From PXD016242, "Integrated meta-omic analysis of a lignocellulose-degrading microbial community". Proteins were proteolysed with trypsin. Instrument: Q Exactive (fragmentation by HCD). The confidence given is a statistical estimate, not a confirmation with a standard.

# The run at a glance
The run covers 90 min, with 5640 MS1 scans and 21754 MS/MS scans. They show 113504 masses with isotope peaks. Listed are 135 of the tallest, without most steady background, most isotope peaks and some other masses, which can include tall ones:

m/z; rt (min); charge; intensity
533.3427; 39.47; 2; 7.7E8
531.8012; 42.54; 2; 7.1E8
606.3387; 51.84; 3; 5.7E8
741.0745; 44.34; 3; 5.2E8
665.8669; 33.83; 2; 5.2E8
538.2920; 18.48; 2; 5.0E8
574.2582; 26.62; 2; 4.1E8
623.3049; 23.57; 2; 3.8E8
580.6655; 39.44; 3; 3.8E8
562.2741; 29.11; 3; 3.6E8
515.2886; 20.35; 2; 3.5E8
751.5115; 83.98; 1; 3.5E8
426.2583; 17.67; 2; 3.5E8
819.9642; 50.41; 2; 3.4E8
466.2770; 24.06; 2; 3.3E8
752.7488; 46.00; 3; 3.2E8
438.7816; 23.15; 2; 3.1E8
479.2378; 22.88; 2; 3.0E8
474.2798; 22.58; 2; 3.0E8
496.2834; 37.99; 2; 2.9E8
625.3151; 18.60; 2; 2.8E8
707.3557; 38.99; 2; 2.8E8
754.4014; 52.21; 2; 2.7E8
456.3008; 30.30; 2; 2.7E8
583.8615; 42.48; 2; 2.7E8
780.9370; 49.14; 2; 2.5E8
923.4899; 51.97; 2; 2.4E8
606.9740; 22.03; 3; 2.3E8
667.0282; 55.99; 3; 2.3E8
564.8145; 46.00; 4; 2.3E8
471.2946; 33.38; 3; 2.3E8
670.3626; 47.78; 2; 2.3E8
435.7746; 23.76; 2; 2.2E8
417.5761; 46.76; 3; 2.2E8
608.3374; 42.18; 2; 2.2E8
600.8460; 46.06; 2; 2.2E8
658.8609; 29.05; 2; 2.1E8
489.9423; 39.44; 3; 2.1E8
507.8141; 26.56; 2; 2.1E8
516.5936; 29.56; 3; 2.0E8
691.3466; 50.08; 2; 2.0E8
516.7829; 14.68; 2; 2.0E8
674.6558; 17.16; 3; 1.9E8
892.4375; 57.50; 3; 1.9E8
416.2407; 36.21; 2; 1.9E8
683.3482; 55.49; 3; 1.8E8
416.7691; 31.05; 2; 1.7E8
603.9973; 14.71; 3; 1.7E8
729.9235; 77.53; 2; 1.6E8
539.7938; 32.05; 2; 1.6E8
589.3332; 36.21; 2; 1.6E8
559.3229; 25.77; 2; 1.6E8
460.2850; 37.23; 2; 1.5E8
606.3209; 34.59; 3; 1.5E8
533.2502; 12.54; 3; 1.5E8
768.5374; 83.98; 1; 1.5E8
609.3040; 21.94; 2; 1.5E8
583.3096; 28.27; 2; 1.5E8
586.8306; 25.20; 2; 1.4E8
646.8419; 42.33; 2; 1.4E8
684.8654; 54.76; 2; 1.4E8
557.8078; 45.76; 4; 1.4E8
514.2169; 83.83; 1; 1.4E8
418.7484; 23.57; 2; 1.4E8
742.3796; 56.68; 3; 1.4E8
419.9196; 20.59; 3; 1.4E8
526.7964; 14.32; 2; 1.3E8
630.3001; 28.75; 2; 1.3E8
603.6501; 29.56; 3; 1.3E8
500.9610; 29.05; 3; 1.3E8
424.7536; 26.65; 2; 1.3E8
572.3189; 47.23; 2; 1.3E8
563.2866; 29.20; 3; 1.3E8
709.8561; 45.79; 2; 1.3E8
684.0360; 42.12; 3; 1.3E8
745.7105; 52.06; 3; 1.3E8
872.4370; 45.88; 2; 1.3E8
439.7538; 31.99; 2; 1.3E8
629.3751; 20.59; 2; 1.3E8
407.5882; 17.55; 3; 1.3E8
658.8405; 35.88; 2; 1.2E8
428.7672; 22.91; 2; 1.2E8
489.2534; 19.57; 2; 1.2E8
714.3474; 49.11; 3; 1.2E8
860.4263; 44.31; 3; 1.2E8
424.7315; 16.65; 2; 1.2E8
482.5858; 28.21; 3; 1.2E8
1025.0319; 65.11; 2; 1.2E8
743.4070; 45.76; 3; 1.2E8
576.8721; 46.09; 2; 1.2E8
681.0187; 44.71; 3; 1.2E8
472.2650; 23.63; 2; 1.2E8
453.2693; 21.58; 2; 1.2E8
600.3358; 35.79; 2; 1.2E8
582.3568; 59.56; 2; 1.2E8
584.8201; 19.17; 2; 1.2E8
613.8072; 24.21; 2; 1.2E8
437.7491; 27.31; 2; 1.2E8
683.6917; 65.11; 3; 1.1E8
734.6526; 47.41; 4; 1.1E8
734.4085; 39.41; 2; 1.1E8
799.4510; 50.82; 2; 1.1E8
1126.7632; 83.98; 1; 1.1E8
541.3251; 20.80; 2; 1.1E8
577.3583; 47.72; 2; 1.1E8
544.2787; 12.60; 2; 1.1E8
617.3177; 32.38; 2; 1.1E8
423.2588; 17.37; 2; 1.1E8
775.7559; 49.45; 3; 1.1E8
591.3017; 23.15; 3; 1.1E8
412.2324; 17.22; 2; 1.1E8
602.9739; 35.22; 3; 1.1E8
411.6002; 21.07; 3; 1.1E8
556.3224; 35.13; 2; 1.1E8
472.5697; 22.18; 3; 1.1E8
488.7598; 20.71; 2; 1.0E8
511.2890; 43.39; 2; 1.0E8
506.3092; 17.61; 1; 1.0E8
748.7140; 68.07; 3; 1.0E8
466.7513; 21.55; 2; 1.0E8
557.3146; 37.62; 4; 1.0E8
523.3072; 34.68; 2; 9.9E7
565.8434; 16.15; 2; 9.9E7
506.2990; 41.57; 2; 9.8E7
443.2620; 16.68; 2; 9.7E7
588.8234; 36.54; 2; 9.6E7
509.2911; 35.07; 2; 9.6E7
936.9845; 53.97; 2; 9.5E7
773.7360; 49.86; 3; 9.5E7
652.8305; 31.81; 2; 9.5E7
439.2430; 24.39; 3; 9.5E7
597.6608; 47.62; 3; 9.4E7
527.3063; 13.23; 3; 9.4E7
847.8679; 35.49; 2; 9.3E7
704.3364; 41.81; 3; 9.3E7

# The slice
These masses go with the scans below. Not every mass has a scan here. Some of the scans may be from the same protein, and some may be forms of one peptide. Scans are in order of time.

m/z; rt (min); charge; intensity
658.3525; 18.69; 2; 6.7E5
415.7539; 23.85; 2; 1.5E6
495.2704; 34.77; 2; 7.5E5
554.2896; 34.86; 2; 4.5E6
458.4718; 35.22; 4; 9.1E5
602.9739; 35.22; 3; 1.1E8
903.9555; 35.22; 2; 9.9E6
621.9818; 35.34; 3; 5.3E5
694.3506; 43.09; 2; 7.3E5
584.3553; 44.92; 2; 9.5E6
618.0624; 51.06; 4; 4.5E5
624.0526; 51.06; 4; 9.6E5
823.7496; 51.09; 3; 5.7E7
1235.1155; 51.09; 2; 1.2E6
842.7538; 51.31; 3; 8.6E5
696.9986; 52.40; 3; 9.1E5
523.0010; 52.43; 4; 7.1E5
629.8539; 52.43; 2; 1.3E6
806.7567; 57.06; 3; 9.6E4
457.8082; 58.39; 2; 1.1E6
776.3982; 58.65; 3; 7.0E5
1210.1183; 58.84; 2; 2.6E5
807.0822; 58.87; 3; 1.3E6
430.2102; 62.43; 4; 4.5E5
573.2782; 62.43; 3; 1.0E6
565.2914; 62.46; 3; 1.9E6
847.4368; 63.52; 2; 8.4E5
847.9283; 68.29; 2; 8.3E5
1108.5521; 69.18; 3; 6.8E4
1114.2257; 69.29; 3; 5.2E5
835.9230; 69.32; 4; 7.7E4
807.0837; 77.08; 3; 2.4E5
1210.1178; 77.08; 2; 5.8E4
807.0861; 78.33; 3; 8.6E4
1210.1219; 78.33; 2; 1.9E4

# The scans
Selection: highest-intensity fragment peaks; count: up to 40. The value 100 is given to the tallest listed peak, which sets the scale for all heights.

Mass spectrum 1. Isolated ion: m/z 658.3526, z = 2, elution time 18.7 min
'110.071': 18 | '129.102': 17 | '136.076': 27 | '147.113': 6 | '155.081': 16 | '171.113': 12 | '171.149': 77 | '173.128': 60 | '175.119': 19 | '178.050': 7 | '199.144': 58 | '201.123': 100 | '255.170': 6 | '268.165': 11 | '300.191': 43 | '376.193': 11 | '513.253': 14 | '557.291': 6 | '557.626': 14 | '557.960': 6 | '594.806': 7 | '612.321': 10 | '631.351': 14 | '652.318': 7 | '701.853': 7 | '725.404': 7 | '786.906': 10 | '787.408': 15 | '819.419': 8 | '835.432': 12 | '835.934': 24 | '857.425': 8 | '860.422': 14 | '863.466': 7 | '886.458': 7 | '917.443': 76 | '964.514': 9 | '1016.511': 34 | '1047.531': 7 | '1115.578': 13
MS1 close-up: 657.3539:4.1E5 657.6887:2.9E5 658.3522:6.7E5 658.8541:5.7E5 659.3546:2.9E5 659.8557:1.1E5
Matched peaks: 175.119 -> y1, 631.351 -> y6, 860.422 -> y9, 917.443 -> y10, 1016.511 -> y11, 1115.578 -> y12, 201.123 -> b2, 300.191 -> b3, 173.128 -> a2, 171.113 -> internal AV, 171.149 -> internal VV-CO, 199.144 -> internal VV
Likeliest peptide: TVVVGGGDTANAVR
Assignment confidence: secure, 99%

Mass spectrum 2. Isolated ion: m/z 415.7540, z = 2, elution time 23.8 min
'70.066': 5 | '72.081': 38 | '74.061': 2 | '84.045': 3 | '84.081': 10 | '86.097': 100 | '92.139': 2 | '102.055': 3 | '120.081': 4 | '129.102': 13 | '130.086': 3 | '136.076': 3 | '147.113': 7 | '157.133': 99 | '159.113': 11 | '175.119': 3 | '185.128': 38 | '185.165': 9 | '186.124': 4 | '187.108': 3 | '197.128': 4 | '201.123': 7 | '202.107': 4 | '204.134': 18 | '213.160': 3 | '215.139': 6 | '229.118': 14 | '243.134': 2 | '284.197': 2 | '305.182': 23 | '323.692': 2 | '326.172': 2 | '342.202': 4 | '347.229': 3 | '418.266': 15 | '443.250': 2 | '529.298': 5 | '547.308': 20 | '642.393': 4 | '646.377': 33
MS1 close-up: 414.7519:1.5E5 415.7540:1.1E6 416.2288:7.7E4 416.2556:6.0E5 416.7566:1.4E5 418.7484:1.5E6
Matched peaks: -
Likeliest peptide: unknown

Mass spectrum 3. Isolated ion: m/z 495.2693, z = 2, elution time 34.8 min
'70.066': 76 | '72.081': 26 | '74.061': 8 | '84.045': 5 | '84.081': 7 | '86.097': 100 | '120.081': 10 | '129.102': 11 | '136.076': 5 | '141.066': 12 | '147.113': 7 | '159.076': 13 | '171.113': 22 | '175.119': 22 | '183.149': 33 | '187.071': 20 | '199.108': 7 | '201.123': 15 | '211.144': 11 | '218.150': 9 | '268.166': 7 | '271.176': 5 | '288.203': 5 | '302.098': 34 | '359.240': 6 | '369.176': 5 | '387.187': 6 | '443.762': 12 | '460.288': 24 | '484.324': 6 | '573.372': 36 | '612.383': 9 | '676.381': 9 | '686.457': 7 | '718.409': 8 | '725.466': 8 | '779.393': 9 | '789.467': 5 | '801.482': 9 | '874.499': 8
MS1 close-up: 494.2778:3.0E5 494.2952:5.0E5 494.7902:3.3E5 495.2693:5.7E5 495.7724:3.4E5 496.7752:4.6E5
Matched peaks: 147.113 -> y1, 218.150 -> y2, 779.393 -> y7, 211.144 -> b2, 268.166 -> b3, 129.102 -> y1-H2O, 201.123 -> y2-NH3, 183.149 -> a2, 159.076 -> internal DA-CO, 171.113 -> internal LG, 187.071 -> internal DA, 70.066 -> imm P, 84.045 -> imm E-H2O, 84.081 -> imm K-NH3, 86.097 -> imm L/I, 120.081 -> imm F
Likeliest peptide: PLGLFEDAK
Assignment confidence: uncertain, 45%

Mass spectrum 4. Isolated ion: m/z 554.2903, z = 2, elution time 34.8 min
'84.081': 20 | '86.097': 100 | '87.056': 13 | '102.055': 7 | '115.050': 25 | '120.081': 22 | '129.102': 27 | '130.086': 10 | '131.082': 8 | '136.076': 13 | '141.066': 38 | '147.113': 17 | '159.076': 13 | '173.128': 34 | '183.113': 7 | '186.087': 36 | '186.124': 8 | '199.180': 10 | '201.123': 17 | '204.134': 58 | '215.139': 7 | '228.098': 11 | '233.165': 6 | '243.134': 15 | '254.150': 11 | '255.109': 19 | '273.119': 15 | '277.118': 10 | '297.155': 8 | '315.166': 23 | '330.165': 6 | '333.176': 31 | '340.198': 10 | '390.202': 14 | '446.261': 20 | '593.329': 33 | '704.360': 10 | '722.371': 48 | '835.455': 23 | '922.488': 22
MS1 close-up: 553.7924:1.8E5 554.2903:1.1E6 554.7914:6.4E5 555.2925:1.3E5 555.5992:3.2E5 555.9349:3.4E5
Matched peaks: 147.113 -> y1, 204.134 -> y2, 333.176 -> y3, 446.261 -> y4, 593.329 -> y5, 722.371 -> y6, 835.455 -> y7, 922.488 -> y8, 115.050 -> b2, 186.087 -> b3, 273.119 -> b4, 129.102 -> y1-H2O, 130.086 -> y1-NH3, 186.124 -> y2-H2O, 315.166 -> y3-H2O, 704.360 -> y6-H2O, 255.109 -> b4-H2O, 87.056 -> a2, 131.082 -> internal AS-CO, 141.066 -> internal AS-H2O, 159.076 -> internal AS, 173.128 -> internal SL-CO, 183.113 -> internal SL-H2O, 201.123 -> internal SL, 215.139 -> internal LE-CO, 243.134 -> internal LE, 277.118 -> internal EF, 330.165 -> internal SLE, 390.202 -> internal LEF, 84.081 -> imm K-NH3, 86.097 -> imm L/I, 102.055 -> imm E, 120.081 -> imm F
Likeliest peptide: GGASLEFLEGK
Assignment confidence: secure, 99%

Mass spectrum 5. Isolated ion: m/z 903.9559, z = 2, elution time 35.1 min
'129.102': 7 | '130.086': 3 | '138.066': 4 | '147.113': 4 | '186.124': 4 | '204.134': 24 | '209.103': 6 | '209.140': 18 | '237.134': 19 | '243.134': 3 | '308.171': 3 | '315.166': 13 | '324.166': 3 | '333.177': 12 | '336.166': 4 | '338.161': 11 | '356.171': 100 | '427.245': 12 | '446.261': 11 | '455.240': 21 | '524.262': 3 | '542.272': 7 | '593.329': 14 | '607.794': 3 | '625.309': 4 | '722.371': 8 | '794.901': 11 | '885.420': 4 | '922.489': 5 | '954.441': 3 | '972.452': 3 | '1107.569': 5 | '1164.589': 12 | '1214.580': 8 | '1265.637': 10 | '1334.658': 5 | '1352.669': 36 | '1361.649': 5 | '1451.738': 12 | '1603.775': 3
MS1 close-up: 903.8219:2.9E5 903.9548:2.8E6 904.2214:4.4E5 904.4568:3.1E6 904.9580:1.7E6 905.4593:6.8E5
Relative to scan 4, the neutral mass is about 699.33 Da heavier. Shared peaks include scan 4's y1, y2, y3, y4, y5, y6 and y8. Shifted by that mass: scan 4's b3 to 885.420 (b10 here), b4 to 972.452 (b11 here).
Matched peaks: 147.113 -> y1, 204.134 -> y2, 333.177 -> y3, 446.261 -> y4, 593.329 -> y5, 722.371 -> y6, 922.489 -> y8, 1107.569 -> y11, 1164.589 -> y12, 1265.637 -> y13, 1352.669 -> y14, 1451.738 -> y15, 794.901 -> y16++, 356.171 -> b3, 455.240 -> b4, 542.272 -> b5, 885.420 -> b10, 972.452 -> b11, 1214.580 -> b13, 607.794 -> b13++, 1361.649 -> b14, 1603.775 -> b16, 129.102 -> y1-H2O, 130.086 -> y1-NH3, 186.124 -> y2-H2O, 315.166 -> y3-H2O, 1334.658 -> y14-H2O, 338.161 -> b3-H2O, 524.262 -> b5-H2O, 625.309 -> b6-H2O, 954.441 -> b11-H2O, 427.245 -> a4, 209.103 -> internal AH, 209.140 -> internal HV-CO, 237.134 -> internal HV, 243.134 -> internal LE, 308.171 -> internal AHV, 324.166 -> internal HVS
Likeliest peptide: FAHVSTGGGASLEFLEGK
Assignment confidence: secure, 99%

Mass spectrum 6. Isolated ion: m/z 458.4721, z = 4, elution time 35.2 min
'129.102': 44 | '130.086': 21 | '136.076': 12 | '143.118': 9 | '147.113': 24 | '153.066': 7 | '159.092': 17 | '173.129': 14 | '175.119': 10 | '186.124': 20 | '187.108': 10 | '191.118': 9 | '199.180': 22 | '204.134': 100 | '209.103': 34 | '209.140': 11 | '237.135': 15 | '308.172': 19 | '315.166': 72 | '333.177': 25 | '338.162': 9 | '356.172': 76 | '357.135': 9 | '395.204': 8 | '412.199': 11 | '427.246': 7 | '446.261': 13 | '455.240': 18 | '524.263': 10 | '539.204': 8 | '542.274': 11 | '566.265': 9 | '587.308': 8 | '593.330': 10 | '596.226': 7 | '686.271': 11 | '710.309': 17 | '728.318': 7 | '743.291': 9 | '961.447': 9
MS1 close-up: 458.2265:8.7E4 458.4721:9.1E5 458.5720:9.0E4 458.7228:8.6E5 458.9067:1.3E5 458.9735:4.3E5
Matched peaks: -
Likeliest peptide: no peptide assigned

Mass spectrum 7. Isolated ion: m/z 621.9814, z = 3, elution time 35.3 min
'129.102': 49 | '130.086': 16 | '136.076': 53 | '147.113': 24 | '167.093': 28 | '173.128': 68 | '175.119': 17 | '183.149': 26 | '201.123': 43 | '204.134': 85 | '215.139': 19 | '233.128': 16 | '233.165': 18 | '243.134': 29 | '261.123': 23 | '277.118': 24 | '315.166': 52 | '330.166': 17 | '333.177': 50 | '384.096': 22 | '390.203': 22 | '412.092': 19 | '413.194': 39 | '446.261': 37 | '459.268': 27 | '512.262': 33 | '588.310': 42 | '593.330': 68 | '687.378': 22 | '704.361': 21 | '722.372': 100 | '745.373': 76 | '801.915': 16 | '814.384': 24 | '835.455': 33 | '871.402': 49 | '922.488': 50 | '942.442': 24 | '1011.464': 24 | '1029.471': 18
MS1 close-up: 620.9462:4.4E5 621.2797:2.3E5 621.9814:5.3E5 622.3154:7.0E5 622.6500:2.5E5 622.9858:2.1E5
Matched peaks: 147.113 -> y1, 204.134 -> y2, 333.177 -> y3, 167.093 -> y3++, 446.261 -> y4, 593.330 -> y5, 722.372 -> y6, 835.455 -> y7, 922.488 -> y8, 413.194 -> b3, 512.262 -> b4, 814.384 -> b8, 871.402 -> b9, 942.442 -> b10, 1029.471 -> b11, 129.102 -> y1-H2O, 130.086 -> y1-NH3, 315.166 -> y3-H2O, 704.361 -> y6-H2O, 1011.464 -> b11-H2O, 173.128 -> internal SL-CO, 201.123 -> internal SL, 215.139 -> internal LE-CO, 243.134 -> internal LE, 277.118 -> internal EF, 330.166 -> internal SLE, 390.203 -> internal LEF
Likeliest peptide: FAH(+57.02)VSTGGGASLEFLEGK
Assignment confidence: uncertain, 50%
Also possible: (+57.02)-FAHVSTGGGASLEFLEGK (outside chance, 20%)

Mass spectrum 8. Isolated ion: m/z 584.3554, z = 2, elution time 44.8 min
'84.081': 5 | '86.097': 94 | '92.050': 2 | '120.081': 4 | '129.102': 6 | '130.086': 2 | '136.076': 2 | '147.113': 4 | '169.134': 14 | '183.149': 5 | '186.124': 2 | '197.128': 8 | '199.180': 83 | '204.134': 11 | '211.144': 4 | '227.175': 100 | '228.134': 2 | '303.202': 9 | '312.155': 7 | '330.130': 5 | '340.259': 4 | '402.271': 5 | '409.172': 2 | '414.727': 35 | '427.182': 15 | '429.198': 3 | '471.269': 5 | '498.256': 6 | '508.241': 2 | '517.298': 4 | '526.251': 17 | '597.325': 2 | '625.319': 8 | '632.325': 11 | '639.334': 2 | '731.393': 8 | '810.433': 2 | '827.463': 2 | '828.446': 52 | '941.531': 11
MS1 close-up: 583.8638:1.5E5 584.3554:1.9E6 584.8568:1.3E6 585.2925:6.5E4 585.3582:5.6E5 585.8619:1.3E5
Matched peaks: 147.113 -> y1, 731.393 -> y6, 828.446 -> y7, 414.727 -> y7++, 941.531 -> y8, 471.269 -> y8++, 227.175 -> b2, 340.259 -> b3, 129.102 -> y1-H2O, 130.086 -> y1-NH3, 810.433 -> y7-H2O, 199.180 -> a2, 183.149 -> internal LP-CO, 211.144 -> internal LP, 84.081 -> imm K-NH3, 86.097 -> imm L/I
Likeliest peptide: LILPLLEDNK
Assignment confidence: probable, 90%

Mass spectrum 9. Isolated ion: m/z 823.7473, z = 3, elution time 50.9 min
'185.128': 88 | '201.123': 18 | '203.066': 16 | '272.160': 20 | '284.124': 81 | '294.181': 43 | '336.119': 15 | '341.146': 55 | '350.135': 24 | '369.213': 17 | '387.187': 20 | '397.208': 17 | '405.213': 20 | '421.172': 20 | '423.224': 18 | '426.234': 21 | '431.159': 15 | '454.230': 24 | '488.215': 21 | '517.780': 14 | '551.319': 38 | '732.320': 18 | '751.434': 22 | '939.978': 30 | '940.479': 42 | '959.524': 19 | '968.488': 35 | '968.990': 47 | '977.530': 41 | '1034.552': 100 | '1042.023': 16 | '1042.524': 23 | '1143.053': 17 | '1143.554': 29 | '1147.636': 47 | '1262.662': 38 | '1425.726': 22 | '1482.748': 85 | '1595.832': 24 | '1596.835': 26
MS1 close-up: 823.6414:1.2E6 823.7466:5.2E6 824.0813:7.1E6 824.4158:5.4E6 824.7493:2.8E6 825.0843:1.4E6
Matched peaks: 294.181 -> y2, 423.224 -> y3, 551.319 -> y4, 751.434 -> y6, 977.530 -> y8, 1034.552 -> y9, 517.780 -> y9++, 1147.636 -> y10, 1262.662 -> y11, 1425.726 -> y12, 1482.748 -> y13, 1595.832 -> y14, 939.978 -> y17++, 968.488 -> y18++, 1042.023 -> y19++, 1143.053 -> y21++, 185.128 -> b2, 272.160 -> b3, 387.187 -> b4, 405.213 -> y3-H2O, 959.524 -> y8-H2O, 201.123 -> internal IS, 203.066 -> internal SD, 284.124 -> internal PAD, 336.119 -> internal GYD, 341.146 -> internal GPAD, 350.135 -> internal SDF, 397.208 -> internal PADI, 454.230 -> internal PADIG, 940.479 -> y17++ isotope, 968.990 -> y18++ isotope, 1042.524 -> y19++ isotope, 1143.554 -> y21++ isotope, 1596.835 -> y14 isotope
Likeliest peptide: AISDFGPADIGYDIGPESIKEFK
Assignment confidence: secure, 99%

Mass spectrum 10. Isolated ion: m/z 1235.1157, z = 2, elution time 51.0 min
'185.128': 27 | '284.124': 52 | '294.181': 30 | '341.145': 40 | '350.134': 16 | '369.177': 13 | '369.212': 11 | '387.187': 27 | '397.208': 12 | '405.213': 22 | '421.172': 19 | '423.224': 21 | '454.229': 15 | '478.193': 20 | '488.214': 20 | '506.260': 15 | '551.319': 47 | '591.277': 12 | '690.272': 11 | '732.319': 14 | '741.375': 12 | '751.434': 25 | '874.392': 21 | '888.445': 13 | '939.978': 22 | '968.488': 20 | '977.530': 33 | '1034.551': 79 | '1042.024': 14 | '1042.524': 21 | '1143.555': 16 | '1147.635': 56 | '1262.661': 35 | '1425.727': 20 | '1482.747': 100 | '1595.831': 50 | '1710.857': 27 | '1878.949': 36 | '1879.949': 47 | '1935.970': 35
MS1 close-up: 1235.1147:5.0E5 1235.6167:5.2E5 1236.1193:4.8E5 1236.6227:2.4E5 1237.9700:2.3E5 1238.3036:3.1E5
Same neutral mass as scan 9, in a different charge state and at about the same time. Recurring here: scan 9's y10, y11, y12, y13, y14, y17++, y18++ and y19++.
Matched peaks: 294.181 -> y2, 423.224 -> y3, 551.319 -> y4, 751.434 -> y6, 977.530 -> y8, 1034.551 -> y9, 1147.635 -> y10, 1262.661 -> y11, 1425.727 -> y12, 1482.747 -> y13, 1595.831 -> y14, 1710.857 -> y15, 1878.949 -> y17, 939.978 -> y17++, 1935.970 -> y18, 968.488 -> y18++, 1042.024 -> y19++, 185.128 -> b2, 387.187 -> b4, 591.277 -> b6, 874.392 -> b9, 405.213 -> y3-H2O, 369.177 -> b4-H2O, 284.124 -> internal PAD, 341.145 -> internal GPAD, 350.134 -> internal SDF, 397.208 -> internal PADI, 454.229 -> internal PADIG, 1042.524 -> y19++ isotope, 1879.949 -> y17 isotope
Likeliest peptide: AISDFGPADIGYDIGPESIKEFK
Assignment confidence: secure, 99%

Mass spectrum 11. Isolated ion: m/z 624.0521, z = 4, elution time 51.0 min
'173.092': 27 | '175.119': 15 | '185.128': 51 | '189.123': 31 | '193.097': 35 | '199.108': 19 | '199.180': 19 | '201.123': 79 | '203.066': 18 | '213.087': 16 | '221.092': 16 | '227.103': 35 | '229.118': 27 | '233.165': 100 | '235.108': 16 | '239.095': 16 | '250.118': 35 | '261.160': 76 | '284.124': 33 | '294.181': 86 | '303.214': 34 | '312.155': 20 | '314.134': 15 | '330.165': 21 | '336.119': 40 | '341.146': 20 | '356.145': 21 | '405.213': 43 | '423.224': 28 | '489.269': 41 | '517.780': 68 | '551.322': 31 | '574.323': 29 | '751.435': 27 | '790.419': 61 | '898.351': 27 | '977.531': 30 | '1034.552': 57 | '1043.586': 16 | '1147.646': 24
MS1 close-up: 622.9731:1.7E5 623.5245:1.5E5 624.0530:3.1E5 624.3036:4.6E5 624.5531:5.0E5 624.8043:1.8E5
Matched peaks: 294.181 -> y2, 423.224 -> y3, 551.322 -> y4, 751.435 -> y6, 977.531 -> y8, 489.269 -> y8++, 1034.552 -> y9, 517.780 -> y9++, 1147.646 -> y10, 574.323 -> y10++, 185.128 -> b2, 898.351 -> b9, 405.213 -> y3-H2O, 284.124 -> internal GPE, 312.155 -> internal ESI-H2O, 314.134 -> internal PES, 330.165 -> internal ESI, 336.119 -> internal GYD
Likeliest peptide: AISDFGPADIGYDIGPESIKEFK and an aluminium ion in place of three protons (+23.958 Da), position not fixed by the fragments
Assignment confidence: uncertain, 40%

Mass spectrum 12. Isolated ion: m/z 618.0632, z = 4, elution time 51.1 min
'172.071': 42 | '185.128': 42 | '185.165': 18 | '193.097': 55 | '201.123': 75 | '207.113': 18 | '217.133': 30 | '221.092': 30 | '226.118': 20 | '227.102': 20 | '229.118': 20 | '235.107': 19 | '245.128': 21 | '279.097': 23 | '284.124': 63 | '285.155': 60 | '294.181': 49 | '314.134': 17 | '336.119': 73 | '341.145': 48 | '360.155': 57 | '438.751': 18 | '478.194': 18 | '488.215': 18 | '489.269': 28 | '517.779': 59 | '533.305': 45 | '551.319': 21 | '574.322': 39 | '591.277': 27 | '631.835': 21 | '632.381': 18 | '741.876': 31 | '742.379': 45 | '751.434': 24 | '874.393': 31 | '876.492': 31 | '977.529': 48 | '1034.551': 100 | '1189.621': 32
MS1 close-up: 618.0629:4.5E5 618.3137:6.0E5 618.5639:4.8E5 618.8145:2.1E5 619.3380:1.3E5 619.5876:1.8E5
Same neutral mass as scan 9, in a different charge state and at about the same time. Recurring here: scan 9's b2, y2, y4, y6, y8, y9 and y9++.
Matched peaks: 294.181 -> y2, 551.319 -> y4, 751.434 -> y6, 977.529 -> y8, 489.269 -> y8++, 1034.551 -> y9, 517.779 -> y9++, 574.322 -> y10++, 631.835 -> y11++, 741.876 -> y13++, 185.128 -> b2, 591.277 -> b6, 874.393 -> b9, 533.305 -> y4-H2O, 226.118 -> internal GPA, 284.124 -> internal PAD, 314.134 -> internal PES, 336.119 -> internal GYD, 341.145 -> internal GPAD, 742.379 -> y13++ isotope
Likeliest peptide: AISDFGPADIGYDIGPESIKEFK
Assignment confidence: secure, 99%

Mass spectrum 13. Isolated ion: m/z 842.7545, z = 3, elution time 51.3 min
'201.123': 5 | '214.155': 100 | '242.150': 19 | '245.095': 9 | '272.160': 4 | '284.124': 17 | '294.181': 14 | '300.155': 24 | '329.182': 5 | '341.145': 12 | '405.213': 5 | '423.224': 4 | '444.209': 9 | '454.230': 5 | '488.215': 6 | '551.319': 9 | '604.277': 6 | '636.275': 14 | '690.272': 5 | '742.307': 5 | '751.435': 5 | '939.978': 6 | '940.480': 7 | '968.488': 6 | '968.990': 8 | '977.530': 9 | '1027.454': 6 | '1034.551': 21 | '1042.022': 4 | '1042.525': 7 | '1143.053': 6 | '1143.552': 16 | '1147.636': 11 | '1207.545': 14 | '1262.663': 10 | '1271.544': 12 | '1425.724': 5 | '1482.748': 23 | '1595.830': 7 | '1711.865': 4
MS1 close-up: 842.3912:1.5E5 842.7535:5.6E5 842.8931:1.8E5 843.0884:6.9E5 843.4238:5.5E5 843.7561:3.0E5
Relative to scan 12, the neutral mass is about 57.02 Da heavier. Shared peaks include that scan's y2, y4, y6, y8 and y9. Moved by the same mass: that scan's b2 to 242.150.
Matched peaks: 294.181 -> y2, 423.224 -> y3, 551.319 -> y4, 751.435 -> y6, 977.530 -> y8, 1034.551 -> y9, 1147.636 -> y10, 1262.663 -> y11, 1425.724 -> y12, 1482.748 -> y13, 1595.830 -> y14, 939.978 -> y17++, 968.488 -> y18++, 1042.022 -> y19++, 1143.053 -> y21++, 242.150 -> b2, 329.182 -> b3, 444.209 -> b4, 405.213 -> y3-H2O, 214.155 -> a2, 201.123 -> internal IS, 284.124 -> internal PAD, 300.155 -> internal ADI, 341.145 -> internal GPAD, 454.230 -> internal PADIG, 940.480 -> y17++ isotope, 968.990 -> y18++ isotope, 1042.525 -> y19++ isotope, 1143.552 -> y21++ isotope
Likeliest peptide: (+57.02)-AISDFGPADIGYDIGPESIKEFK
Assignment confidence: favoured, 70%

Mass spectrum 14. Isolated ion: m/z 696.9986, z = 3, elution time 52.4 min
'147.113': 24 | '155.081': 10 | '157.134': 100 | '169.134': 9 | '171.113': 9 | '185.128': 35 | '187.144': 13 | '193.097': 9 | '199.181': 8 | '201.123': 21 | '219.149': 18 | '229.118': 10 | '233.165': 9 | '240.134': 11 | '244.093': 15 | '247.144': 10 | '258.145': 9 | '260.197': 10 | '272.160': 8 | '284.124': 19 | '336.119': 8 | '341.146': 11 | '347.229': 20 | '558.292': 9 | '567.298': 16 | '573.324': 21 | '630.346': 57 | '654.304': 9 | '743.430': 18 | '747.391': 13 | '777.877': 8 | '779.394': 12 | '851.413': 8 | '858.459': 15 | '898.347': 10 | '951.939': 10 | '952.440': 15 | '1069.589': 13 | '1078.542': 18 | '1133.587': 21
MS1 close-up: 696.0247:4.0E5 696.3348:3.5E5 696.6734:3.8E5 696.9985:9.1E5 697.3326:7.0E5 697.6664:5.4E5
Matched peaks: 147.113 -> y1, 260.197 -> y2, 347.229 -> y3, 573.324 -> y5, 630.346 -> y6, 743.430 -> y7, 858.459 -> y8, 1078.542 -> y10, 185.128 -> b2, 272.160 -> b3, 898.347 -> b9, 157.134 -> a2, 155.081 -> internal GP, 171.113 -> internal IG, 201.123 -> internal IS, 229.118 -> internal DI, 284.124 -> internal GPE, 336.119 -> internal GYD
Likeliest peptide: AISDFGPADIGYDIGPESIK plus an aluminium ion in place of three protons (+23.958 Da), site not determined
Assignment confidence: probable, 90%

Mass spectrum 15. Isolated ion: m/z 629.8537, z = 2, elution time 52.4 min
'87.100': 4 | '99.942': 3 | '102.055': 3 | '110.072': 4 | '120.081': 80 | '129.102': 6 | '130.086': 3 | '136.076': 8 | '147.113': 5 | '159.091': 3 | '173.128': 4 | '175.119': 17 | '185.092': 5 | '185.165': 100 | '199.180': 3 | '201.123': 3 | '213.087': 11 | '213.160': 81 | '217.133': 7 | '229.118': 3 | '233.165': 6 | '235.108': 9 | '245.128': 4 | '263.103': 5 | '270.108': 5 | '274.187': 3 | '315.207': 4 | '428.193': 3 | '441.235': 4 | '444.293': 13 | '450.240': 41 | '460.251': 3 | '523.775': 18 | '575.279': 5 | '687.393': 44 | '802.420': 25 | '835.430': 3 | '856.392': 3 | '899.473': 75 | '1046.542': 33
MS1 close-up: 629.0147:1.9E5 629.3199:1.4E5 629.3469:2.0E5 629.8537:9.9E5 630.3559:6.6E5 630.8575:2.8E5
Matched peaks: 175.119 -> y1, 274.187 -> y2, 444.293 -> y4, 687.393 -> y6, 802.420 -> y7, 899.473 -> y8, 450.240 -> y8++, 1046.542 -> y9, 523.775 -> y9++, 213.160 -> b2, 441.235 -> y8-H2O++, 185.165 -> a2, 185.092 -> internal PD-CO, 213.087 -> internal PD, 217.133 -> internal FP-CO, 245.128 -> internal FP, 270.108 -> internal PDG, 120.081 -> imm F, 159.091 -> imm W
Likeliest peptide: VIFPDGWGLVR
Assignment confidence: secure, 99%

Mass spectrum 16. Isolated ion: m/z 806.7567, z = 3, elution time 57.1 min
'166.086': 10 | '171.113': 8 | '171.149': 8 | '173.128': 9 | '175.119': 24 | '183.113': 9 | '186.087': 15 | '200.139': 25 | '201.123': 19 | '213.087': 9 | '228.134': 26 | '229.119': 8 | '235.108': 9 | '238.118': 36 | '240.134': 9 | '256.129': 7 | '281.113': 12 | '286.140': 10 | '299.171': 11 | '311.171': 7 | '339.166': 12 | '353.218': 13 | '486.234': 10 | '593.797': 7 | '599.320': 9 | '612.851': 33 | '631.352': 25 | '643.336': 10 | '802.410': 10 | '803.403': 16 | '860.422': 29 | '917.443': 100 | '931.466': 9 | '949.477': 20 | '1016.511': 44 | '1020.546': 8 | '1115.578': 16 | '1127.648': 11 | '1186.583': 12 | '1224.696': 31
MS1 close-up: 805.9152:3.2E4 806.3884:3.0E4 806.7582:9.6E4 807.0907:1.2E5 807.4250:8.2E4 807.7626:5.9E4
Compared with scan 1, this peptide measures about 1102.56 Da heavier. The peaks in common include that scan's y1, y6, y9, y10, y11 and y12.
Matched peaks: 175.119 -> y1, 631.352 -> y6, 803.403 -> y8, 860.422 -> y9, 917.443 -> y10, 1016.511 -> y11, 1115.578 -> y12, 228.134 -> b2, 802.410 -> b8, 949.477 -> b9, 339.166 -> b4-NH3, 486.234 -> b5-NH3, 599.320 -> b6-NH3, 931.466 -> b9-H2O, 1186.583 -> b12-H2O, 200.139 -> a2, 171.113 -> internal AV, 173.128 -> internal TV-CO, 183.113 -> internal TV-H2O, 186.087 -> internal AN, 201.123 -> internal TV, 238.118 -> internal PGT-H2O, 256.129 -> internal PGT
Likeliest peptide: QVGAFLADFPGTVVVGGGDTANAVR
Assignment confidence: probable, 90%

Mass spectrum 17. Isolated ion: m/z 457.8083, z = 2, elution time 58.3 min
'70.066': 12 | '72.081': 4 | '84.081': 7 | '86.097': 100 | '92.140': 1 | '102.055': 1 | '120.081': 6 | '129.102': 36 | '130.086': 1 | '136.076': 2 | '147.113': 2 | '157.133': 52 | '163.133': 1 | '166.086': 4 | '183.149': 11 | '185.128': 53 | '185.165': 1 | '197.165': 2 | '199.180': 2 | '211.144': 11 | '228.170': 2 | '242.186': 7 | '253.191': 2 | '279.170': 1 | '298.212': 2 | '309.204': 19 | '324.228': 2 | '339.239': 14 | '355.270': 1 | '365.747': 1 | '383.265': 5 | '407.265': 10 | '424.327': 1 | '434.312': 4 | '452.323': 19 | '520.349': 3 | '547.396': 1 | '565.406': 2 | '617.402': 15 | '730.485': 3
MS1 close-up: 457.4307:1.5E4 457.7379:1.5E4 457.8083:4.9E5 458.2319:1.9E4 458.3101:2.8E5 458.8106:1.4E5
Matched peaks: 166.086 -> y1, 279.170 -> y2, 407.265 -> y3, 520.349 -> y4, 617.402 -> y5, 309.204 -> y5++, 730.485 -> y6, 365.747 -> y6++, 185.128 -> b2, 298.212 -> b3, 157.133 -> a2, 183.149 -> internal LP-CO, 211.144 -> internal LP, 242.186 -> internal LK, 324.228 -> internal LLP, 339.239 -> internal PLK, 355.270 -> internal LKL, 452.323 -> internal LPLK, 70.066 -> imm P, 84.081 -> imm K-NH3, 86.097 -> imm L/I, 120.081 -> imm F
Likeliest peptide: ALLPLKLF
Assignment confidence: secure, 99%

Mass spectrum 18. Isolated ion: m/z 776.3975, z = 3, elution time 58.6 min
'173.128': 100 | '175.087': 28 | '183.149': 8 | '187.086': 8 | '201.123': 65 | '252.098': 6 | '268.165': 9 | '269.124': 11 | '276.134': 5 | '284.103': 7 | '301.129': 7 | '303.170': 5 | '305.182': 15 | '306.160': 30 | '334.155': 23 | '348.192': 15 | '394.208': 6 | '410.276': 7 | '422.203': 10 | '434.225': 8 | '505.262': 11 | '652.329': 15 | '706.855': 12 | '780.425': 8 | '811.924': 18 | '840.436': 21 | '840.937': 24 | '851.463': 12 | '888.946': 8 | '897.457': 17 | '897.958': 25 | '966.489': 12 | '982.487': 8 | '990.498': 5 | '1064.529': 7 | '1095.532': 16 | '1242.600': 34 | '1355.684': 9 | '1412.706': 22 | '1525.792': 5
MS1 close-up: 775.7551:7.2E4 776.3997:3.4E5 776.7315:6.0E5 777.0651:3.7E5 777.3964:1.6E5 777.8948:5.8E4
Matched peaks: 305.182 -> y3, 434.225 -> y4, 505.262 -> y5, 652.329 -> y6, 780.425 -> y7, 851.463 -> y8, 966.489 -> y9, 1095.532 -> y10, 1242.600 -> y11, 1355.684 -> y12, 1412.706 -> y13, 706.855 -> y13++, 1525.792 -> y14, 811.924 -> y15++, 840.436 -> y16++, 897.457 -> y17++, 990.498 -> y18++, 201.123 -> b2, 348.192 -> b3, 888.946 -> y17-NH3++, 173.128 -> a2, 268.165 -> internal GPL, 269.124 -> internal NGP, 301.129 -> internal WN, 306.160 -> internal FW-CO, 334.155 -> internal FW, 840.937 -> y16++ isotope, 897.958 -> y17++ isotope
Likeliest peptide: TVFWNGPLGLFEDAKFAEGTK
Assignment confidence: secure, 99%

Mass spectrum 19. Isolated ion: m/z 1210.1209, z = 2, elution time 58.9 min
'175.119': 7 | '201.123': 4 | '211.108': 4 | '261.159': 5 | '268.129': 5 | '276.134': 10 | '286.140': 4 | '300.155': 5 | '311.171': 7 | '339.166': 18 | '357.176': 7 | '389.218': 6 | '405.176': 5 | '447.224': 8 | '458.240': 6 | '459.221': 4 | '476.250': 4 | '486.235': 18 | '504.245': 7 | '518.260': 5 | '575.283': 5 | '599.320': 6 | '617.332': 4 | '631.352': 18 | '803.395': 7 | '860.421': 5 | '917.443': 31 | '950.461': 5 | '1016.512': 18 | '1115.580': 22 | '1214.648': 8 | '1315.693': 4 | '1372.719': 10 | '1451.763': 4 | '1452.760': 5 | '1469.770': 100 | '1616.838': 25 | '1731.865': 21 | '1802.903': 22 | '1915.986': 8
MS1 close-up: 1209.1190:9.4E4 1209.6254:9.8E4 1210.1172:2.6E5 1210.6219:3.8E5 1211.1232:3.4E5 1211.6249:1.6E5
Against scan 16, this peptide measures about 0.98 Da heavier. Shared peaks include that scan's y1, y6, y9, y10, y11 and y12. Moved by the same mass: scan 16's b8 to 803.395, b9 to 950.461.
Matched peaks: 175.119 -> y1, 631.352 -> y6, 860.421 -> y9, 917.443 -> y10, 1016.512 -> y11, 1115.580 -> y12, 1214.648 -> y13, 1315.693 -> y14, 1372.719 -> y15, 1469.770 -> y16, 1731.865 -> y18, 1802.903 -> y19, 1915.986 -> y20, 286.140 -> b3, 357.176 -> b4, 504.245 -> b5, 617.332 -> b6, 803.395 -> b8, 950.461 -> b9, 1616.838 -> b17, 1451.763 -> y16-H2O, 211.108 -> b2-H2O, 268.129 -> b3-H2O, 339.166 -> b4-H2O, 486.235 -> b5-H2O, 599.320 -> b6-H2O, 201.123 -> a2, 476.250 -> a5, 261.159 -> internal FL, 276.134 -> internal GAF, 300.155 -> internal LAD, 389.218 -> internal GAFL, 447.224 -> internal FLAD, 1452.760 -> y16-H2O isotope
Likeliest peptide: Q(+0.98)VGAFLADFPGTVVVGGGDTANAVR
Assignment confidence: secure, 99%

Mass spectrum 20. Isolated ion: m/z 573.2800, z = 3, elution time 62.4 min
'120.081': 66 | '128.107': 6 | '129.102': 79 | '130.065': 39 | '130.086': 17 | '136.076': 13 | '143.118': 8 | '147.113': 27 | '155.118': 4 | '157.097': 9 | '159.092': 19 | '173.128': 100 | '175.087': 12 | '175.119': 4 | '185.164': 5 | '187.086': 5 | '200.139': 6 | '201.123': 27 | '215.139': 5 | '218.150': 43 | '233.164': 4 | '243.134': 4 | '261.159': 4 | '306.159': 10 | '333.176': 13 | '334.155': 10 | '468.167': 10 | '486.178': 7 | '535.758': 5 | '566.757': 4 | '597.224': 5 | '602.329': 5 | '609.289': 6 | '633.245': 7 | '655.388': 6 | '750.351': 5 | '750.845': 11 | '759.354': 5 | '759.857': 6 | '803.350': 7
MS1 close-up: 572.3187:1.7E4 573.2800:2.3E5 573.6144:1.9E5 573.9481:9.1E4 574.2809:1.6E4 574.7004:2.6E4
Relative to scan 18, this peptide measures about 609.35 Da lighter. Recurring here: scan 18's b2. Shifted by that mass, divided by the ion's charge: that scan's y10 to 486.178 (y4 here), y11 to 633.245 (y5 here), y13 to 803.350 (y7 here), y16++ to 535.758 (y10++ here).
Matched peaks: 147.113 -> y1, 218.150 -> y2, 333.176 -> y3, 486.178 -> y4, 633.245 -> y5, 803.350 -> y7, 535.758 -> y10++, 759.354 -> y13++, 201.123 -> b2, 129.102 -> y1-H2O, 130.086 -> y1-NH3, 200.139 -> y2-H2O, 468.167 -> y4-H2O, 750.351 -> y13-H2O++, 750.845 -> y13-NH3++, 173.128 -> a2, 233.164 -> internal LF-CO, 261.159 -> internal LF, 306.159 -> internal FW-CO, 334.155 -> internal FW, 120.081 -> imm F, 159.092 -> imm W, 759.857 -> y13++ isotope
Likeliest peptide: TVFWNGPLGLFEDAK, carrying an aluminium ion in place of three protons (+23.958 Da) at an undetermined site
Assignment confidence: probable, 90%

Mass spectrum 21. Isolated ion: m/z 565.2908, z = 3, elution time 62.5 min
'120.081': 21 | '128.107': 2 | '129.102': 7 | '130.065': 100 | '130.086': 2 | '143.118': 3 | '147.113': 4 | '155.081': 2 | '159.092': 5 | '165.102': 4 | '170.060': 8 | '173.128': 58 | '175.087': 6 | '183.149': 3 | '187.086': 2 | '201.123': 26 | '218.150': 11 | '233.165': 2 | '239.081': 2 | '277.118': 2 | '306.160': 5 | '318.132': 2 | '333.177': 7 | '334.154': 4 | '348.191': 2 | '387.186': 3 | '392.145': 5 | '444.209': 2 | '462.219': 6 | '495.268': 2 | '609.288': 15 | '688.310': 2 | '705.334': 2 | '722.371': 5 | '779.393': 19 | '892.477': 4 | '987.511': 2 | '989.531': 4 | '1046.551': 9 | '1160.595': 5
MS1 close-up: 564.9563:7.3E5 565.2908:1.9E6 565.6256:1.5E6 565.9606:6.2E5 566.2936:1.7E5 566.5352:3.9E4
Against scan 20, the neutral mass is about 23.97 Da lighter. Shared peaks include scan 20's b2, y1, y2 and y3. Moved by the same mass: that scan's y4 to 462.219, y5 to 609.288, y7 to 779.393.
Matched peaks: 147.113 -> y1, 218.150 -> y2, 333.177 -> y3, 462.219 -> y4, 609.288 -> y5, 722.371 -> y6, 779.393 -> y7, 892.477 -> y8, 989.531 -> y9, 495.268 -> y9++, 1046.551 -> y10, 1160.595 -> y11, 201.123 -> b2, 348.191 -> b3, 705.334 -> b6, 129.102 -> y1-H2O, 130.086 -> y1-NH3, 444.209 -> y4-H2O, 688.310 -> b6-NH3, 173.128 -> a2, 155.081 -> internal GP, 277.118 -> internal FE, 306.160 -> internal FW-CO, 334.154 -> internal FW, 392.145 -> internal FED, 120.081 -> imm F, 159.092 -> imm W
Likeliest peptide: TVFWNGPLGLFEDAK
Assignment confidence: secure, 99%

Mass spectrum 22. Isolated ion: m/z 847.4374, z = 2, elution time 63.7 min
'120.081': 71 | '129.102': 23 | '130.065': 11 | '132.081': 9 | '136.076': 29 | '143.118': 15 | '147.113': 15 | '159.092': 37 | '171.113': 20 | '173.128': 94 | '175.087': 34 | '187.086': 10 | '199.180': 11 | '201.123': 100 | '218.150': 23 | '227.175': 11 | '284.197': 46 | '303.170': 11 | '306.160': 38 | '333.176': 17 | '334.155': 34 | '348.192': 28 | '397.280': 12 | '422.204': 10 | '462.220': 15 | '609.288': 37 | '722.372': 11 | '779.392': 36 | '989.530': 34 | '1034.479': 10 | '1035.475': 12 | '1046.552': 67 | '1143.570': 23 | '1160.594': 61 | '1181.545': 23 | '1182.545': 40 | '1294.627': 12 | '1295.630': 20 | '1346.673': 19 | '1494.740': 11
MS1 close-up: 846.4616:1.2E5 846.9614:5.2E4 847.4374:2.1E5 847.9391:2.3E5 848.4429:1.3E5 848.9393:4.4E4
The same neutral mass as scan 21, in a different charge state. Shared peaks include that scan's y3, y4, y5, y6, y7, y9, y10 and y11.
Matched peaks: 147.113 -> y1, 218.150 -> y2, 333.176 -> y3, 462.220 -> y4, 609.288 -> y5, 722.372 -> y6, 779.392 -> y7, 989.530 -> y9, 1046.552 -> y10, 1160.594 -> y11, 1346.673 -> y12, 201.123 -> b2, 348.192 -> b3, 129.102 -> y1-H2O, 1143.570 -> y11-NH3, 173.128 -> a2, 143.118 -> internal LG-CO, 171.113 -> internal LG, 284.197 -> internal LGL, 306.160 -> internal FW-CO, 334.155 -> internal FW, 120.081 -> imm F, 159.092 -> imm W
Likeliest peptide: TVFWNGPLGLFEDAK
Assignment confidence: secure, 99%

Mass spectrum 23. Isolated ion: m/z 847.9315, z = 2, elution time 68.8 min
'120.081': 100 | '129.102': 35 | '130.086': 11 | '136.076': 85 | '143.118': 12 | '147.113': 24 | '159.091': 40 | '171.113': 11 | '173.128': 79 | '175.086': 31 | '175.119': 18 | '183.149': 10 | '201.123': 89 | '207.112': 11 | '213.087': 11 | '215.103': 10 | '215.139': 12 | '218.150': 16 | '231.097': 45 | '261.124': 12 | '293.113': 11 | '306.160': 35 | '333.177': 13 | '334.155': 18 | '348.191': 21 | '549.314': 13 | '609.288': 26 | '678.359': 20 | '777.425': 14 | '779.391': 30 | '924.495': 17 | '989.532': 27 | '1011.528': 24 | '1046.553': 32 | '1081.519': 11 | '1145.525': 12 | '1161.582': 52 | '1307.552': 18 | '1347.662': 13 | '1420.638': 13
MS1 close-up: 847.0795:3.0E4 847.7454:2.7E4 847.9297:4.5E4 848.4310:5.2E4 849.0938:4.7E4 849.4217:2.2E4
Against scan 22, the neutral mass is about 0.99 Da heavier. Shared peaks include scan 22's b3, y1, y2, y3, y5, y7, y9 and y10. Moved by the same mass: scan 22's y11 to 1161.582, y12 to 1347.662.
Matched peaks: 147.113 -> y1, 218.150 -> y2, 333.177 -> y3, 609.288 -> y5, 779.391 -> y7, 989.532 -> y9, 1046.553 -> y10, 1161.582 -> y11, 1347.662 -> y12, 201.123 -> b2, 348.191 -> b3, 129.102 -> y1-H2O, 130.086 -> y1-NH3, 173.128 -> a2, 143.118 -> internal LG-CO, 171.113 -> internal LG, 306.160 -> internal FW-CO, 334.155 -> internal FW, 120.081 -> imm F, 159.091 -> imm W
Likeliest peptide: TVFWN(+0.98)GPLGLFEDAK
Assignment confidence: secure, 99%

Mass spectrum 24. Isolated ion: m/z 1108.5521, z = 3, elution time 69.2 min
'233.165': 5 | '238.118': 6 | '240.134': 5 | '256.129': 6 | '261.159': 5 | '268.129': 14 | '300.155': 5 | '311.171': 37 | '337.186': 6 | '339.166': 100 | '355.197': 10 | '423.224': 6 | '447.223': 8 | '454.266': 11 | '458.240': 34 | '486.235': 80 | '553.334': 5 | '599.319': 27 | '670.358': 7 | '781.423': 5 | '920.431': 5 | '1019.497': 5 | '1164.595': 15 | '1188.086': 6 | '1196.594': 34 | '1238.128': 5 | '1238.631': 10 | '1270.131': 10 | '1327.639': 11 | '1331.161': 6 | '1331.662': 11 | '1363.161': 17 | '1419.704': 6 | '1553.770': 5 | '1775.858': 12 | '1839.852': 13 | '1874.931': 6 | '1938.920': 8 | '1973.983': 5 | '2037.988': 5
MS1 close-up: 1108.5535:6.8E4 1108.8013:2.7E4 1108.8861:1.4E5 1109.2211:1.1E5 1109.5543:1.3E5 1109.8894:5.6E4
Matched peaks: 423.224 -> y3, 1196.594 -> y9, 1553.770 -> y13, 1839.852 -> y17, 920.431 -> y17++, 1938.920 -> y18, 2037.988 -> y19, 1019.497 -> y19++, 1270.131 -> y24++, 1327.639 -> y25++, 1363.161 -> y26++, 1419.704 -> y27++, 268.129 -> b3, 339.166 -> b4, 486.235 -> b5, 599.319 -> b6, 670.358 -> b7, 1775.858 -> y17-CH4SO, 1874.931 -> y18-CH4SO, 1973.983 -> y19-CH4SO, 1188.086 -> y23-NH3++, 1238.128 -> y24-CH4SO++, 1331.161 -> y26-CH4SO++, 240.134 -> a3, 311.171 -> a4, 458.240 -> a5, 233.165 -> internal FL-CO, 238.118 -> internal PGT-H2O, 256.129 -> internal PGT, 261.159 -> internal FL, 300.155 -> internal LAD, 355.197 -> internal PGTV, 447.223 -> internal FLAD, 454.266 -> internal PGTVV, 553.334 -> internal PGTVVV, 1238.631 -> y24-CH4SO++ isotope, 1331.662 -> y26-CH4SO++ isotope
Likeliest peptide: (-17.03)-QVGAFLADFPGTVVVGGGDTANAVREM(+15.99)ELFEK
Assignment confidence: probable, 90%

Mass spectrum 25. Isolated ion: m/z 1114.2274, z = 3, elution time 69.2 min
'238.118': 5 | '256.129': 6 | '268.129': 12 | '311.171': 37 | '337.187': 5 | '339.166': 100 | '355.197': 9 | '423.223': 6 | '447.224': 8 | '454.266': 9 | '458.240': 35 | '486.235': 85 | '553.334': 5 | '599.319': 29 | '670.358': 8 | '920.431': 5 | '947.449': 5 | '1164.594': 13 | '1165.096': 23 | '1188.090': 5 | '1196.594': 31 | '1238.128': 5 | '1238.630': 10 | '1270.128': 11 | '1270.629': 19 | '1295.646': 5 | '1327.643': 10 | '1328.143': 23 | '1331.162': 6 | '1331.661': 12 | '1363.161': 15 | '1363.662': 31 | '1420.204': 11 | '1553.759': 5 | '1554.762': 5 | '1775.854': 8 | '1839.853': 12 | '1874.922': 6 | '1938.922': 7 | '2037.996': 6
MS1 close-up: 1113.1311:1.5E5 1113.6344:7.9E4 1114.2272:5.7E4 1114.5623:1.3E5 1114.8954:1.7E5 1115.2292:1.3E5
Compared with scan 24, this peptide measures about 17.03 Da heavier. Shared peaks include scan 24's y13, y17, y17++, y18, y19, y24++, y25++ and y26++.
Matched peaks: 423.223 -> y3, 1196.594 -> y9, 1553.759 -> y13, 1839.853 -> y17, 920.431 -> y17++, 1938.922 -> y18, 2037.996 -> y19, 1270.128 -> y24++, 1327.643 -> y25++, 1363.161 -> y26++, 1363.662 -> y11-H2O, 1775.854 -> y17-CH4SO, 1874.922 -> y18-CH4SO, 1188.090 -> y23-NH3++, 1238.128 -> y24-CH4SO++, 1295.646 -> y25-CH4SO++, 1331.162 -> y26-CH4SO++, 268.129 -> b3-NH3, 339.166 -> b4-NH3, 486.235 -> b5-NH3, 599.319 -> b6-NH3, 670.358 -> b7-NH3, 238.118 -> internal PGT-H2O, 256.129 -> internal PGT, 355.197 -> internal PGTV, 447.224 -> internal FLAD, 454.266 -> internal PGTVV, 553.334 -> internal PGTVVV, 1238.630 -> y24-CH4SO++ isotope, 1270.629 -> y24++ isotope, 1328.143 -> y25++ isotope, 1331.661 -> y26-CH4SO++ isotope, 1554.762 -> y13 isotope
Likeliest peptide: QVGAFLADFPGTVVVGGGDTANAVREM(+15.99)ELFEK
Assignment confidence: probable, 90%

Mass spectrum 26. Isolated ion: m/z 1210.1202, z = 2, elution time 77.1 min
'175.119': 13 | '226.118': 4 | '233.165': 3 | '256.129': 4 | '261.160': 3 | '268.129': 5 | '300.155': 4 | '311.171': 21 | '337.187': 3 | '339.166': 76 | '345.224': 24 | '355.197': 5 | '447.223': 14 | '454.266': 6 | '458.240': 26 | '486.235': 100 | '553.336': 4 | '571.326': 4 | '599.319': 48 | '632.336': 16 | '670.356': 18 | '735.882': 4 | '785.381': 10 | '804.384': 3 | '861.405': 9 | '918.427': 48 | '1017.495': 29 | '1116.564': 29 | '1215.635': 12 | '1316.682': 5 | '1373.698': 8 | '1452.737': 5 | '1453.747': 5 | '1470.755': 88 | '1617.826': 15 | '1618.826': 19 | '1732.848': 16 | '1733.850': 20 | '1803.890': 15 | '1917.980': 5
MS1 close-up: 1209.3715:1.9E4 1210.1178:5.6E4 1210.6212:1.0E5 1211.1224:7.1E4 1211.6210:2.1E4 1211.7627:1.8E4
Compared with scan 16, this peptide measures about 0.98 Da heavier. Shared peaks include scan 16's y1. Moved by the same mass: scan 16's y6 to 632.336, y8 to 804.384, y9 to 861.405, y10 to 918.427, y11 to 1017.495.
Matched peaks: 175.119 -> y1, 345.224 -> y3, 632.336 -> y6, 804.384 -> y8, 861.405 -> y9, 918.427 -> y10, 1017.495 -> y11, 1116.564 -> y12, 1215.635 -> y13, 1316.682 -> y14, 1373.698 -> y15, 1470.755 -> y16, 735.882 -> y16++, 1617.826 -> y17, 1732.848 -> y18, 1803.890 -> y19, 1452.737 -> y16-H2O, 268.129 -> b3-NH3, 339.166 -> b4-NH3, 486.235 -> b5-NH3, 599.319 -> b6-NH3, 670.356 -> b7-NH3, 785.381 -> b8-NH3, 233.165 -> internal FL-CO, 256.129 -> internal PGT, 261.160 -> internal FL, 300.155 -> internal LAD, 355.197 -> internal PGTV, 447.223 -> internal FLAD, 454.266 -> internal PGTVV, 553.336 -> internal PGTVVV, 1453.747 -> y16-H2O isotope, 1618.826 -> y17 isotope, 1733.850 -> y18 isotope
Likeliest peptide: QVGAFLADFPGTVVVGGGDTAN(+0.98)AVR
Assignment confidence: secure, 98%

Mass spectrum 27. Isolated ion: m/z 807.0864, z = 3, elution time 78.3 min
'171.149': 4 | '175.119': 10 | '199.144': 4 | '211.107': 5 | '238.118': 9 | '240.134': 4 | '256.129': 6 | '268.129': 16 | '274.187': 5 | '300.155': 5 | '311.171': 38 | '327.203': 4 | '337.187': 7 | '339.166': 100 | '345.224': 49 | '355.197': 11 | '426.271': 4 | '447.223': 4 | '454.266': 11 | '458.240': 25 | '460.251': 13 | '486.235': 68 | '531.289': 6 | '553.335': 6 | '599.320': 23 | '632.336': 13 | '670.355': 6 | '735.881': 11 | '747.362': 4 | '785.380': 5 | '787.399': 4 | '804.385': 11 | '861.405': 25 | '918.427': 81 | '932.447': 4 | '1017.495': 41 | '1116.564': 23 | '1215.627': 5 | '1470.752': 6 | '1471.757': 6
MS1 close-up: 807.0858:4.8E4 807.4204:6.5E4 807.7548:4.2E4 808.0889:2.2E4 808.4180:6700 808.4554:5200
The same neutral mass as scan 26, at another charge. The peaks in common include scan 26's y8, y9, y10, y11, y12, y13, y16 and y16++.
Matched peaks: 175.119 -> y1, 274.187 -> y2, 345.224 -> y3, 460.251 -> y4, 531.289 -> y5, 632.336 -> y6, 747.362 -> y7, 804.385 -> y8, 861.405 -> y9, 918.427 -> y10, 1017.495 -> y11, 1116.564 -> y12, 1215.627 -> y13, 1470.752 -> y16, 735.881 -> y16++, 211.107 -> b2-NH3, 268.129 -> b3-NH3, 339.166 -> b4-NH3, 486.235 -> b5-NH3, 599.320 -> b6-NH3, 670.355 -> b7-NH3, 785.380 -> b8-NH3, 932.447 -> b9-NH3, 171.149 -> internal VV-CO, 199.144 -> internal VV, 238.118 -> internal PGT-H2O, 256.129 -> internal PGT, 300.155 -> internal LAD, 355.197 -> internal PGTV, 447.223 -> internal FLAD, 454.266 -> internal PGTVV, 553.335 -> internal PGTVVV, 1471.757 -> y16 isotope
Likeliest peptide: QVGAFLADFPGTVVVGGGDTAN(+0.98)AVR
Assignment confidence: secure, 99%

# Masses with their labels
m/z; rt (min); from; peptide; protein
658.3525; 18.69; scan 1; TVVVGGGDTANAVR; pgk
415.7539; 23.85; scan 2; not assigned; -
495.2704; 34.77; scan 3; PLGLFEDAK (only a guess); pgk, if the peptide is right
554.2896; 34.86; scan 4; GGASLEFLEGK; pgk
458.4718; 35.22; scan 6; not assigned; -
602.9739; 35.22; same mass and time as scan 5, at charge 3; FAHVSTGGGASLEFLEGK; pgk
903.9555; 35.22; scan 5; FAHVSTGGGASLEFLEGK; pgk
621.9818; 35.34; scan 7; FAH(+57.02)VSTGGGASLEFLEGK (only a guess); pgk, if the peptide is right
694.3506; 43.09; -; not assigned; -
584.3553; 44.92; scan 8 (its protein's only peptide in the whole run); LILPLLEDNK; DUF3866 domain-containing protein (A0A1H3CTG9) (rests on one peptide)
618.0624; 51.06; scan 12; AISDFGPADIGYDIGPESIKEFK; pgk
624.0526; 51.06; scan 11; AISDFGPADIGYDIGPESIKEFK, carrying an aluminium ion in place of three protons (+23.958 Da) at an undetermined site (only a guess); pgk, if the peptide is right
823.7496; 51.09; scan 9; AISDFGPADIGYDIGPESIKEFK; pgk
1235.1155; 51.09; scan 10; AISDFGPADIGYDIGPESIKEFK; pgk
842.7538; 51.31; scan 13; (+57.02)-AISDFGPADIGYDIGPESIKEFK (uncertain); pgk, if the peptide is right
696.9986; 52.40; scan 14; AISDFGPADIGYDIGPESIK, carrying an aluminium ion in place of three protons (+23.958 Da) at an undetermined site; pgk
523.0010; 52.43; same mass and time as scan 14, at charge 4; AISDFGPADIGYDIGPESIK with an aluminium ion in place of three protons (+23.958 Da); the site is not settled; pgk
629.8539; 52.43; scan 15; VIFPDGWGLVR; algC
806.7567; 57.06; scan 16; QVGAFLADFPGTVVVGGGDTANAVR; pgk
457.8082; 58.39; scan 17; ALLPLKLF; algC
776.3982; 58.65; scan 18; TVFWNGPLGLFEDAKFAEGTK; pgk
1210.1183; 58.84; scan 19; Q(+0.98)VGAFLADFPGTVVVGGGDTANAVR; pgk
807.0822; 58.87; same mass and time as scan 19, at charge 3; Q(+0.98)VGAFLADFPGTVVVGGGDTANAVR; pgk
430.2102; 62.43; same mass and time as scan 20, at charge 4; TVFWNGPLGLFEDAK with an aluminium ion in place of three protons (+23.958 Da); the site is not settled; pgk
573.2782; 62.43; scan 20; TVFWNGPLGLFEDAK and an aluminium ion in place of three protons (+23.958 Da), position not fixed by the fragments; pgk
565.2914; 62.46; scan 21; TVFWNGPLGLFEDAK; pgk
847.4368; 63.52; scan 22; TVFWNGPLGLFEDAK; pgk
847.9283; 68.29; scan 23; TVFWN(+0.98)GPLGLFEDAK; pgk
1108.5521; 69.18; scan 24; (-17.03)-QVGAFLADFPGTVVVGGGDTANAVREM(+15.99)ELFEK; pgk
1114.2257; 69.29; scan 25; QVGAFLADFPGTVVVGGGDTANAVREM(+15.99)ELFEK; pgk
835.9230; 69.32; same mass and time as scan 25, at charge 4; QVGAFLADFPGTVVVGGGDTANAVREM(+15.99)ELFEK; pgk
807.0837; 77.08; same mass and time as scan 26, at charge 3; QVGAFLADFPGTVVVGGGDTAN(+0.98)AVR; pgk
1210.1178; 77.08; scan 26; QVGAFLADFPGTVVVGGGDTAN(+0.98)AVR; pgk
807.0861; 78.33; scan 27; QVGAFLADFPGTVVVGGGDTAN(+0.98)AVR; pgk
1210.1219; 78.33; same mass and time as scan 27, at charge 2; QVGAFLADFPGTVVVGGGDTAN(+0.98)AVR; pgk

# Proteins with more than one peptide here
- Scans 1, 4, 5, 9, 10, 12, 14, 16, 18, 19, 20, 21, 22, 23, 24, 25, 26 and 27: 9 peptides of Phosphoglycerate kinase (pgk, B5Y8I0, Coprothermobacter proteolyticus). These scans cover residues 281-303 and 311-381 of its 393 residues. Scans 3, 7, 11 and 13 may belong here too.
- Scans 15 and 17: 2 peptides of Phosphomannomutase/phosphoglucomutase (algC, F4LW67, Tepidanaerobacter acetatoxydans). These scans cover residues 404-414 and 444-451 of its 451 residues.